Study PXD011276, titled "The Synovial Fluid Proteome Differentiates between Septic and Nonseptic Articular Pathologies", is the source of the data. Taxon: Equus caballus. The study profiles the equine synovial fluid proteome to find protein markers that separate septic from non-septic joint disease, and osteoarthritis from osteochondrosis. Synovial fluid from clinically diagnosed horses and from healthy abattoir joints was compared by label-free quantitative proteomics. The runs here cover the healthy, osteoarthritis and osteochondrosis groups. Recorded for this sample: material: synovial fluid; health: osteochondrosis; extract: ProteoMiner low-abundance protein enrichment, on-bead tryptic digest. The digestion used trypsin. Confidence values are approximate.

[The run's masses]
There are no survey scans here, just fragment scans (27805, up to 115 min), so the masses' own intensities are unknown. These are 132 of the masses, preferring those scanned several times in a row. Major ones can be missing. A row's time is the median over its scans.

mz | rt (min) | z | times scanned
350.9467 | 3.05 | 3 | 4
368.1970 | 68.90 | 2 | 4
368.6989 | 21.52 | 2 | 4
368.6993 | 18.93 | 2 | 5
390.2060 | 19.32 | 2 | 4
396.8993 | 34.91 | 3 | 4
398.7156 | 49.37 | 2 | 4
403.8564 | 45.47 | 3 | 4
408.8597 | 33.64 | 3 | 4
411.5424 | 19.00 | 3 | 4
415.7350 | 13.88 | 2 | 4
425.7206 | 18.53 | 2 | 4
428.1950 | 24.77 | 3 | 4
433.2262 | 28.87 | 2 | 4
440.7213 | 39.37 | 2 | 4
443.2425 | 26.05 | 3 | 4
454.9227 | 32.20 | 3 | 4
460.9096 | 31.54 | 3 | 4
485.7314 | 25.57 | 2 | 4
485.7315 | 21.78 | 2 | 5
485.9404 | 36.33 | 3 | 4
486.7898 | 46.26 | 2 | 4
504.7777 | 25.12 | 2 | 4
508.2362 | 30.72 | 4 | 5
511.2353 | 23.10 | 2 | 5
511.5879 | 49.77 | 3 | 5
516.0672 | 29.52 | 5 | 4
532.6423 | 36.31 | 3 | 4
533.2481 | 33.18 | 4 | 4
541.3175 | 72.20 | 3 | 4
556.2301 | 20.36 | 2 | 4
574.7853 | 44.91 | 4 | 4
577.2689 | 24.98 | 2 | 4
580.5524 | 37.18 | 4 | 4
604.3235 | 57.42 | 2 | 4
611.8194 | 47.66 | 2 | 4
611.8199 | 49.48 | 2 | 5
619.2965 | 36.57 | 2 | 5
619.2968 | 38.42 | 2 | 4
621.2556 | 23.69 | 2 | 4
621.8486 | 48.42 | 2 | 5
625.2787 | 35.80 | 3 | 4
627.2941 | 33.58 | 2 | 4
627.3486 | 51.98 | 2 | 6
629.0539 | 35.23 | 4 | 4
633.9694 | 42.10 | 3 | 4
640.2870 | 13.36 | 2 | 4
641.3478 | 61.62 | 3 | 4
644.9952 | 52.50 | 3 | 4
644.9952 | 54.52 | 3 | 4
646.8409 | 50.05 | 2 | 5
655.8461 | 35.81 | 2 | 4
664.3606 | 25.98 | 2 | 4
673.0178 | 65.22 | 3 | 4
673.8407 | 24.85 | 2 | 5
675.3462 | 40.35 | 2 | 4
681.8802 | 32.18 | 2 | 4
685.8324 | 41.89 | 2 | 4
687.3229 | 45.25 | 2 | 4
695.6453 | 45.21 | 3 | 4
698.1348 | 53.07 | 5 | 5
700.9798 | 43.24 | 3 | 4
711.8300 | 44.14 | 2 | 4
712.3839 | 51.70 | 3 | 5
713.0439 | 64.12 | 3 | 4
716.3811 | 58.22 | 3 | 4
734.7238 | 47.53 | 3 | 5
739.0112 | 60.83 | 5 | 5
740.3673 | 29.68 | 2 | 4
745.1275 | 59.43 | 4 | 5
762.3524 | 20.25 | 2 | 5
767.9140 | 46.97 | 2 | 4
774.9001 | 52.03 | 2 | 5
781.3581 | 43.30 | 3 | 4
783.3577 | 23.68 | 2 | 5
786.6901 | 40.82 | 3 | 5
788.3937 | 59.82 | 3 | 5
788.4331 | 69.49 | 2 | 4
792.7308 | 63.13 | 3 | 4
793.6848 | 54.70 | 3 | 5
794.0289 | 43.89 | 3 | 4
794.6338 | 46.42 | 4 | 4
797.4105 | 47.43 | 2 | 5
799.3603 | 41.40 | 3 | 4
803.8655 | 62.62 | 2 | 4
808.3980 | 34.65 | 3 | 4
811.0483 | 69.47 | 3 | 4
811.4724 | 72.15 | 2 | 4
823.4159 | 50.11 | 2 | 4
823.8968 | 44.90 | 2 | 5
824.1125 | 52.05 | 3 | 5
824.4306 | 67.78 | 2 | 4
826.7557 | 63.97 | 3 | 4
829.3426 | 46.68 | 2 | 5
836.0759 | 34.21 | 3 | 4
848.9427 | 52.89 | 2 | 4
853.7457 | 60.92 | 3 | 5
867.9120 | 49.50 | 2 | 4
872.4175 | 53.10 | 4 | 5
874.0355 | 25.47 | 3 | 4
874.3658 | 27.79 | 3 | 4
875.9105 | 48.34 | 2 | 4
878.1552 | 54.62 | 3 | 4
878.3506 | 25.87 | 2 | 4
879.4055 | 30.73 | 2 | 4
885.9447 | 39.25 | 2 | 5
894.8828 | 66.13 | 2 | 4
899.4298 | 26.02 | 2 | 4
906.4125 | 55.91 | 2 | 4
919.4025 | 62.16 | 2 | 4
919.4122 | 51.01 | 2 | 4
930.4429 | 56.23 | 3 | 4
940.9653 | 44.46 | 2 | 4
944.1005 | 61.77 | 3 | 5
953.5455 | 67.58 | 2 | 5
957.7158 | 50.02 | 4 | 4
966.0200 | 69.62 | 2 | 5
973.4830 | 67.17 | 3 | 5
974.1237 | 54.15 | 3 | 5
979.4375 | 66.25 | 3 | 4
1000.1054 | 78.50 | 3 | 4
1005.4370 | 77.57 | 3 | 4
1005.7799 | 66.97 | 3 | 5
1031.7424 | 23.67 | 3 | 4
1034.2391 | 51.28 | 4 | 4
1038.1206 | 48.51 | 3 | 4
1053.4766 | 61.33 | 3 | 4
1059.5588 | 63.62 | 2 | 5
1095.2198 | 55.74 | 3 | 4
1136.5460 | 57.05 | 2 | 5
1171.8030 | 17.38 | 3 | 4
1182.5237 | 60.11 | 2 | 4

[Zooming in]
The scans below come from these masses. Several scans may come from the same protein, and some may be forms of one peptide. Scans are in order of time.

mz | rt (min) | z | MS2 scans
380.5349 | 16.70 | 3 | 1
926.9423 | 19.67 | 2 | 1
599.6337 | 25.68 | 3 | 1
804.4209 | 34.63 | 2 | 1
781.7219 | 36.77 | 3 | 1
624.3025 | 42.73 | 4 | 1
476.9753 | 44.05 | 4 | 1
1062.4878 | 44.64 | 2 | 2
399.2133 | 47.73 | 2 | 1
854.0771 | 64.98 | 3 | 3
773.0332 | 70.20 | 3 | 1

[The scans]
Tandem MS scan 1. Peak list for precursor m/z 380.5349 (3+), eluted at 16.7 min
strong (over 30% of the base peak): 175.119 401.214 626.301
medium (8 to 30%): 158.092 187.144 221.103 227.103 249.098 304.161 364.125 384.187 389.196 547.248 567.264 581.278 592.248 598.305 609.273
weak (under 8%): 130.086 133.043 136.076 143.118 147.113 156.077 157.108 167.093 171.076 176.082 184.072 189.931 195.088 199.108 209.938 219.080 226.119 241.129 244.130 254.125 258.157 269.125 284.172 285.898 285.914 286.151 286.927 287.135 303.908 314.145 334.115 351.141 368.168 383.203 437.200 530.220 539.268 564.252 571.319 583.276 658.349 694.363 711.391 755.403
Peak labels: [(157.108, "y1-H2O+"), (158.092, "y1-NH3+"), (175.119, "y1+"), (199.108, "int PE-CO"), (227.103, "int PE"), (286.151, "y2-H2O+"), (287.135, "y2-NH3+"), (304.161, "y2+"), (368.168, "b3-NH3+"), (383.203, "y3-H2O+"), (384.187, "y3-NH3+"), (401.214, "y3+"), (571.319, "y5+"), (598.305, "a6+"), (609.273, "b6-NH3+"), (626.301, "b6+"), (658.349, "y6+"), (755.403, "y7+")]
Matches:
- NNRPSGIPER: very high, 99%

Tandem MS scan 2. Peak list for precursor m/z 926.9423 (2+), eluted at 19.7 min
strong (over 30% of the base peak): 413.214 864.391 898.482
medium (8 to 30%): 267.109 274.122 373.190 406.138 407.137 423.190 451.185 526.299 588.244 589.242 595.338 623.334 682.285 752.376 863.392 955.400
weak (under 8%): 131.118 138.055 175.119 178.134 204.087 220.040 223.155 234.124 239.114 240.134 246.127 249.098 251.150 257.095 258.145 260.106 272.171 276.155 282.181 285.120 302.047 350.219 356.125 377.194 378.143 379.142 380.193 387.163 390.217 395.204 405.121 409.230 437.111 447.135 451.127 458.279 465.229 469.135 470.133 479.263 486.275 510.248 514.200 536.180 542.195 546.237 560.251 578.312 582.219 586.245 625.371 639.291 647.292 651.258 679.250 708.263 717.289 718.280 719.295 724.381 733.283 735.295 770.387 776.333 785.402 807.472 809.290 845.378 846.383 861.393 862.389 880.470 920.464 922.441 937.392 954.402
Peak labels: nothing assigned
Matches: unidentified

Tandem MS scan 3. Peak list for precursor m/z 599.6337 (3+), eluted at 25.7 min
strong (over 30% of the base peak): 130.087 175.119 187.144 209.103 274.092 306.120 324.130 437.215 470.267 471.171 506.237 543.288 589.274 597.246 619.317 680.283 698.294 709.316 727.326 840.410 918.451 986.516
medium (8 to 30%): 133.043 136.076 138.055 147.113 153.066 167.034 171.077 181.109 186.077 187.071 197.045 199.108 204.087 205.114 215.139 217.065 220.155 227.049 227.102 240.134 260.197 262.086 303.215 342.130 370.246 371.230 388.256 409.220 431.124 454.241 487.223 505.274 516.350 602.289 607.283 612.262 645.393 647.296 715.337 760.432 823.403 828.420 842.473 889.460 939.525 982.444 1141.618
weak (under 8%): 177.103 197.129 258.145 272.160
Peak labels: [(130.087, "y1-NH3+"), (133.043, "imm C(cam)"), (147.113, "y1+"), (181.109, "a2+"), (209.103, "b2+"), (260.197, "y2+"), (306.120, "b3-H2O+"), (324.130, "b3+"), (342.130, "int PED"), (370.246, "y3-H2O+"), (371.230, "y3-NH3+"), (388.256, "y3+"), (409.220, "a4+"), (437.215, "b4+"), (471.171, "int PEDE"), (516.350, "y4+"), (597.246, "b5+"), (645.393, "y5+"), (680.283, "b6-H2O+"), (698.294, "b6+"), (727.326, "int PEDEKQ"), (889.460, "y7+"), (986.516, "y8+")]
Matches:
- HADIC[Carbamidomethyl]TLPEDEKQIK: very high, 99%

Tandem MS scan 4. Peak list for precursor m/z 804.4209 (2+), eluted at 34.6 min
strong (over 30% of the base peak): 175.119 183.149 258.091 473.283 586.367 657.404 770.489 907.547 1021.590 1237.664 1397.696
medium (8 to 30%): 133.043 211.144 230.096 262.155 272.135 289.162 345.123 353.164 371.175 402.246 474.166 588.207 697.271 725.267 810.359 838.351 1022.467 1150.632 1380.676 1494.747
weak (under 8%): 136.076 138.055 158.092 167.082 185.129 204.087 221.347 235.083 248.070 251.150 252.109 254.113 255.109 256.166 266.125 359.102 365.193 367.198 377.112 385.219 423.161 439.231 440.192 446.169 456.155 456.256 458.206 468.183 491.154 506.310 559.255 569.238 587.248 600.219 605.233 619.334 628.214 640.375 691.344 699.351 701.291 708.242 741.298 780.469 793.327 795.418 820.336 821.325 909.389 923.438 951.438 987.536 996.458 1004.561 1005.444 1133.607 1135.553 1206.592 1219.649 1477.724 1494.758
Peak labels: [(133.043, "imm C(cam)"), (158.092, "y1-NH3+"), (175.119, "y1+"), (183.149, "a2+"), (185.129, "int LA"), (211.144, "b2+"), (230.096, "int PC[Carbamidomethyl]-CO"), (248.070, "int C[Carbamidomethyl]S"), (251.150, "int HL"), (252.109, "int NH"), (256.166, "int ALA"), (258.091, "int PC[Carbamidomethyl]"), (272.135, "y2-NH3+"), (289.162, "y2+"), (345.123, "int PC[Carbamidomethyl]S"), (353.164, "b3-H2O+"), (359.102, "int C[Carbamidomethyl]SE-H2O"), (365.193, "int NHL"), (371.175, "b3+"), (377.112, "int C[Carbamidomethyl]SE"), (385.219, "y3-NH3+"), (402.246, "y3+"), (440.192, "b4-H2O+"), (456.256, "y4-NH3+"), (458.206, "b4+"), (468.183, "int SENH"), (473.283, "y4+"), (474.166, "int PC[Carbamidomethyl]SE"), (491.154, "int C[Carbamidomethyl]SEN"), (559.255, "a5+"), (569.238, "b5-H2O+"), (586.367, "y5+"), (587.248, "b5+"), (588.207, "int PC[Carbamidomethyl]SEN"), (619.334, "y11++"), (640.375, "y6-NH3+"), (657.404, "y6+"), (699.351, "y12++"), (701.291, "b6+"), (725.267, "int PC[Carbamidomethyl]SENH"), (770.489, "y7+"), (795.418, "p-H2O++"), (810.359, "a7+"), (820.336, "b7-H2O+"), (821.325, "b7-NH3+"), (838.351, "b7+"), (907.547, "y8+"), (923.438, "a8+"), (951.438, "b8+"), (1004.561, "y9-NH3+"), (1005.444, "b9-NH3+"), (1021.590, "y9+"), (1022.467, "b9+"), (1133.607, "y10-NH3+"), (1135.553, "b10+"), (1150.632, "y10+"), (1206.592, "b11+"), (1219.649, "y11-H2O+"), (1237.664, "y11+"), (1380.676, "y12-NH3+"), (1397.696, "y12+"), (1477.724, "y13-NH3+"), (1494.747, "y13+")]
Matches:
- LPC[Carbamidomethyl]SENHLALALNR: very high, 99%

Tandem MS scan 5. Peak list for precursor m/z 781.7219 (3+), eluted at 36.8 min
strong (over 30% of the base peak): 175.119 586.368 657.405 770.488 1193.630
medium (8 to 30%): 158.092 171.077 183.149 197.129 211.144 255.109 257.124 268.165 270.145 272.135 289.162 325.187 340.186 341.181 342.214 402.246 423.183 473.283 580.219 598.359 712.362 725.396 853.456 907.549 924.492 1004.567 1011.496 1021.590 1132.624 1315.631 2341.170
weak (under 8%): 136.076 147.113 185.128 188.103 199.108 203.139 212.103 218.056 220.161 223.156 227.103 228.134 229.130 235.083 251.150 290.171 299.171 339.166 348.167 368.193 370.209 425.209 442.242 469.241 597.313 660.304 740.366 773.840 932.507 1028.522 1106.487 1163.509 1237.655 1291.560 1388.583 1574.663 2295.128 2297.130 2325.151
Against scan 4, this peptide measures about 735.32 Da heavier. Recurring here: scan 4's y3+, y4+, y5+, y6+, y7+, y8+, y9+ and y11+. Moved by the same mass: that scan's b3+ to 1106.487 (b9+ here).
Peak labels: [(158.092, "y1-NH3+"), (175.119, "y1+"), (183.149, "a2+"), (185.128, "int LA"), (199.108, "int PE-CO"), (211.144, "b2+"), (223.156, "int HL-CO"), (227.103, "int PE"), (228.134, "int LN"), (251.150, "int HL"), (272.135, "y2-NH3+"), (289.162, "y2+"), (299.171, "int ALN"), (340.186, "b3+"), (402.246, "y3+"), (425.209, "b7++"), (473.283, "y4+"), (580.219, "b5+"), (586.368, "y5+"), (657.405, "y6+"), (770.488, "y7+"), (907.549, "y8+"), (1004.567, "y9-NH3+"), (1021.590, "y9+"), (1106.487, "b9+"), (1132.624, "y10-H2O+"), (1237.655, "y11+")]
Matches:
- LPESERLPC[Carbamidomethyl]SENHLALALNR with an aluminium ion in place of three protons (+23.958 Da) (unlocalised): high, 90%

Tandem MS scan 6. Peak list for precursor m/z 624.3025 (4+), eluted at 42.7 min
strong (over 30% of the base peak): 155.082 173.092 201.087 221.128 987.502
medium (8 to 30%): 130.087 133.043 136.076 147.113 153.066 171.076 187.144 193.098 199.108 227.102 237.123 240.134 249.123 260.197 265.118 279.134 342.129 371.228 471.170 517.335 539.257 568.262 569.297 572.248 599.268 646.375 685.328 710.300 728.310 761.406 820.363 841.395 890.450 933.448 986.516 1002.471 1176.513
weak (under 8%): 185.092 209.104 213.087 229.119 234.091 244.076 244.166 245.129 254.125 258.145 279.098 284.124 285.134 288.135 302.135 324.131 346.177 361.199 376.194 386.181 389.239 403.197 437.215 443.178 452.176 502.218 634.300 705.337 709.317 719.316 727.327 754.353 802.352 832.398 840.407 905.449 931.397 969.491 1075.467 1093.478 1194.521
Peak labels: [(130.087, "y1-NH3+"), (133.043, "imm C(cam)"), (147.113, "y1+"), (173.092, "a2+"), (201.087, "b2+"), (260.197, "y2+"), (284.124, "b3-H2O+"), (302.135, "b3+"), (324.131, "int HAD"), (342.129, "int PED"), (371.228, "y3-H2O+"), (386.181, "int TFH"), (389.239, "y3+"), (437.215, "y7-NH3++"), (471.170, "int PEDE"), (502.218, "int EDEK"), (517.335, "y4+"), (599.268, "int PEDEK"), (646.375, "y5+"), (728.310, "int PEDEKQ[Deamidated]"), (754.353, "b13++"), (761.406, "y6+"), (890.450, "y7+"), (969.491, "y8-H2O+"), (987.502, "y8+")]
Matches:
- AETFTFHADIC[Carbamidomethyl]TLPEDEKQ[Deamidated]IK: very high, 98%

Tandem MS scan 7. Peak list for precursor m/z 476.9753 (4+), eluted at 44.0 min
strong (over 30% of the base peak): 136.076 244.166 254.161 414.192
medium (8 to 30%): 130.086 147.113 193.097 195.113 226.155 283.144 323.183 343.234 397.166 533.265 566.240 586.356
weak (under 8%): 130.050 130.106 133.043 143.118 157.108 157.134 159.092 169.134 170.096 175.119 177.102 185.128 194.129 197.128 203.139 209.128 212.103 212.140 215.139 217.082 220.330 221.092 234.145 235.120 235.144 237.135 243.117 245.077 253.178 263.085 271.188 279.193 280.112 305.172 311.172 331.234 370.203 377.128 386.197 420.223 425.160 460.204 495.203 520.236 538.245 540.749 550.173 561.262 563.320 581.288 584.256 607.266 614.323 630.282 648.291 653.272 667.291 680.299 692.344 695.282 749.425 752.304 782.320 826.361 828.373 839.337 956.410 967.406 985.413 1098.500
Peak labels: [(130.086, "y1-NH3+"), (133.043, "imm C(cam)"), (136.076, "imm Y"), (147.113, "y1+"), (157.134, "int AL-CO"), (169.134, "int VP-CO"), (185.128, "int AL"), (193.097, "int GY-CO"), (197.128, "int VP"), (217.082, "int DE-CO"), (221.092, "int GY"), (226.155, "y2-H2O+"), (237.135, "b2-NH3+"), (244.166, "y2+"), (245.077, "int DE"), (254.161, "b2+"), (343.234, "y3+"), (386.197, "a3+"), (397.166, "b3-NH3+"), (414.192, "b3+"), (425.160, "int SALE[Cation:Al]"), (495.203, "int LE[Cation:Al]LD"), (533.265, "a4+"), (540.749, "b9-H2O++"), (561.262, "b4+"), (563.320, "y5+"), (607.266, "b10++"), (630.282, "b5-H2O+"), (648.291, "b5+"), (826.361, "y14++"), (967.406, "b8-H2O+"), (985.413, "b8+"), (1098.500, "b9+")]
Matches:
- RPC[Carbamidomethyl]FSALELDEGYVPK + an aluminium ion in place of three protons (+23.958 Da) (site open): high, 90%

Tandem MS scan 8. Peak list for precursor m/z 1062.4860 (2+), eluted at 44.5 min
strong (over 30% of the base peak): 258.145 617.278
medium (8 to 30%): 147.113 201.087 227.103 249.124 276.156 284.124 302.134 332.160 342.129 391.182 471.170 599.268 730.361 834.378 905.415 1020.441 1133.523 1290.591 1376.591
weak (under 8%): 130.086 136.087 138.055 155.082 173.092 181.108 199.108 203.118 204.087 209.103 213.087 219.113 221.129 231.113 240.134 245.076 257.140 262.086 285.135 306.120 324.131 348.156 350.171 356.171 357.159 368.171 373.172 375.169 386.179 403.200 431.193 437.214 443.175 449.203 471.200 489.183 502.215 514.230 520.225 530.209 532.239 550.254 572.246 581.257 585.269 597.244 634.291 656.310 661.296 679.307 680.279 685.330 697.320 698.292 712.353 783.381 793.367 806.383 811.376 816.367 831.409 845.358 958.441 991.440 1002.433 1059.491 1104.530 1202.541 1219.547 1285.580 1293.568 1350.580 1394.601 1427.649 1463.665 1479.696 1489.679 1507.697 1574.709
Relative to scan 6, this peptide measures about 370.22 Da lighter. Recurring here: scan 6's b2+, b3+ and y1+. Moved by the same mass: that scan's y5+ to 276.156 (y2+ here), y6+ to 391.182 (y3+ here), y7+ to 520.225 (y4+ here), y8+ to 617.278 (y5+ here).
Peak labels: [(130.086, "y1-NH3+"), (147.113, "y1+"), (173.092, "a2+"), (181.108, "int HA-CO"), (199.108, "int PE-CO"), (201.087, "b2+"), (209.103, "int HA"), (221.129, "int TF-CO"), (227.103, "int PE"), (231.113, "int TF-H2O"), (245.076, "int ED"), (249.124, "int TF"), (257.140, "int FH-CO"), (258.145, "y2-H2O+"), (262.086, "int C[Carbamidomethyl]T"), (276.156, "y2+"), (284.124, "b3-H2O+"), (285.135, "int FH"), (302.134, "b3+"), (324.131, "int HAD"), (332.160, "int TFT-H2O"), (342.129, "int PED"), (350.171, "int TFT"), (356.171, "int FHA"), (357.159, "int IC[Carbamidomethyl]T-H2O"), (368.171, "int TFH-H2O"), (373.172, "y3-H2O+"), (375.169, "int IC[Carbamidomethyl]T"), (386.179, "int TFH"), (391.182, "y3+"), (431.193, "b4-H2O+"), (437.214, "int HADI"), (449.203, "b4+"), (471.170, "int PEDE"), (471.200, "int FHAD"), (502.215, "y4-H2O+"), (520.225, "y4+"), (532.239, "b5-H2O+"), (550.254, "b5+"), (599.268, "y5-H2O+"), (617.278, "y5+"), (679.307, "b6-H2O+"), (697.320, "b6+"), (712.353, "y6-H2O+"), (730.361, "y6+"), (806.383, "a7+"), (816.367, "b7-H2O+"), (831.409, "y7+"), (834.378, "b7+"), (905.415, "b8+"), (991.440, "y8+"), (1002.433, "b9-H2O+"), (1020.441, "b9+"), (1104.530, "y9+"), (1133.523, "b10+"), (1219.547, "y10+"), (1290.591, "y11+"), (1293.568, "b11+"), (1376.591, "b12-H2O+"), (1394.601, "b12+"), (1427.649, "y12+"), (1479.696, "a13+"), (1489.679, "b13-H2O+"), (1507.697, "b13+"), (1574.709, "y13+")]
Matches:
- AETFTFHADIC[Carbamidomethyl]TLPEDEK: very high, 99%

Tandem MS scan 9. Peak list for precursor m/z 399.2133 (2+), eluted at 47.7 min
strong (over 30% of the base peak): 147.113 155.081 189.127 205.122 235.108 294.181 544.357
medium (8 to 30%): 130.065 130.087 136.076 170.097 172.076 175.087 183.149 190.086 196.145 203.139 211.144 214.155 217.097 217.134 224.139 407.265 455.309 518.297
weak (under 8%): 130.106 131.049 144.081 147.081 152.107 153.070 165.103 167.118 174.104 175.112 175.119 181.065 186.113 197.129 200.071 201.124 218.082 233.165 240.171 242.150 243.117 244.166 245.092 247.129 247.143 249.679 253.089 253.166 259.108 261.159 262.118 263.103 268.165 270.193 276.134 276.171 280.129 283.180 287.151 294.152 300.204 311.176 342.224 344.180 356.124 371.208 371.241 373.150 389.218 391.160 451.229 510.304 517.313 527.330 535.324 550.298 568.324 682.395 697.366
Peak labels: nothing assigned
Matches: no reliable match

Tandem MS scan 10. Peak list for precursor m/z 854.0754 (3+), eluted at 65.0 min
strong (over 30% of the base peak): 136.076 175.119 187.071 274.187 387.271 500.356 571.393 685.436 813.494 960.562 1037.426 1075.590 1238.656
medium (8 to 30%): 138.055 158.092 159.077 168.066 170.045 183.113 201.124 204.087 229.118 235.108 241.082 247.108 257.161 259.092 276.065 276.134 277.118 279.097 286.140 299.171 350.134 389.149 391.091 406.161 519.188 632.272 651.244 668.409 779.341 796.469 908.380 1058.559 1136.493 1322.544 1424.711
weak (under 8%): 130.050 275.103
Peak labels: [(136.076, "imm Y"), (158.092, "y1-NH3+"), (159.077, "int GE-CO"), (175.119, "y1+"), (187.071, "int GE"), (201.124, "int DL-CO"), (229.118, "int DL"), (241.082, "int EE-H2O"), (257.161, "y2-NH3+"), (259.092, "int EE"), (274.187, "y2+"), (276.065, "int N[Deamidated]C[Carbamidomethyl]"), (276.134, "int FQ"), (277.118, "int FE"), (279.097, "int YD"), (286.140, "int EVG"), (299.171, "int NAL"), (350.134, "int GEY"), (387.271, "y3+"), (389.149, "int C[Carbamidomethyl]DL"), (391.091, "int N[Deamidated]C[Carbamidomethyl]D"), (406.161, "int FEE"), (500.356, "y4+"), (519.188, "b4+"), (571.393, "y5+"), (632.272, "b5+"), (668.409, "y6-NH3+"), (685.436, "y6+"), (779.341, "b6+"), (796.469, "y7-NH3+"), (813.494, "y7+"), (908.380, "b7+"), (960.562, "y8+"), (1037.426, "b8+"), (1058.559, "y9-NH3+"), (1075.590, "y9+"), (1136.493, "b9+"), (1238.656, "y10+"), (1424.711, "y12+")]
Matches:
- KN[Deamidated]C[Carbamidomethyl]DLFEEVGEYDFQNALIVR: very high, 98%

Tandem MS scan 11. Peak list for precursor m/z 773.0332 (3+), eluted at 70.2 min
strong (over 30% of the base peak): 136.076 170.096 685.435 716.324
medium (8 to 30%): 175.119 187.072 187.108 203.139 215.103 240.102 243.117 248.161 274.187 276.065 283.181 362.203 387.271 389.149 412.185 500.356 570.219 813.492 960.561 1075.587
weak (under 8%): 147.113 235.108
Compared with scan 10, the neutral mass is about 243.13 Da lighter. Shared peaks include that scan's y1+, y2+, y3+, y4+, y6+, y7+, y8+ and y9+. Shifted by that mass: that scan's b4+ to 276.065 (b2+ here), b5+ to 389.149 (b3+ here).
Peak labels: [(136.076, "imm Y"), (175.119, "y1+"), (274.187, "y2+"), (276.065, "b2+"), (387.271, "y3+"), (389.149, "b3+"), (500.356, "y4+"), (685.435, "y6+"), (813.492, "y7+"), (960.561, "y8+"), (1075.587, "y9+")]
Matches:
- C[Carbamidomethyl]DLFEEVGEYDFQNALIVR: very high, 99%

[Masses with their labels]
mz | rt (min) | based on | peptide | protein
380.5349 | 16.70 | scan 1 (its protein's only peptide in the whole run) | NNRPSGIPER | IGL (rests on one peptide)
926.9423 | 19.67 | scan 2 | unassigned | -
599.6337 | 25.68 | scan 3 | HADIC[Carbamidomethyl]TLPEDEKQIK | ALB
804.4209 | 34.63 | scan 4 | LPC[Carbamidomethyl]SENHLALALNR | ALB
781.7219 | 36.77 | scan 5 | LPESERLPC[Carbamidomethyl]SENHLALALNR and an aluminium ion in place of three protons (+23.958 Da), position not fixed by the fragments | ALB
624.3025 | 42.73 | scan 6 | AETFTFHADIC[Carbamidomethyl]TLPEDEKQ[Deamidated]IK | ALB
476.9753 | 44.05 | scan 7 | RPC[Carbamidomethyl]FSALELDEGYVPK with an aluminium ion in place of three protons (+23.958 Da) (unlocalised) | ALB
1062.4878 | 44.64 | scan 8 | AETFTFHADIC[Carbamidomethyl]TLPEDEK | ALB
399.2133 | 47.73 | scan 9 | unassigned | -
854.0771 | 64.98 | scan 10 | KN[Deamidated]C[Carbamidomethyl]DLFEEVGEYDFQNALIVR | ALB
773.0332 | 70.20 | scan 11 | C[Carbamidomethyl]DLFEEVGEYDFQNALIVR | ALB

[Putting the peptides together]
- Scans 3, 4, 5, 6, 7, 8, 10 and 11: 8 peptides of Albumin (ALB, P35747). These scans cover residues 413-433, 463-482, 508-523 and 527-547 of its 607 residues.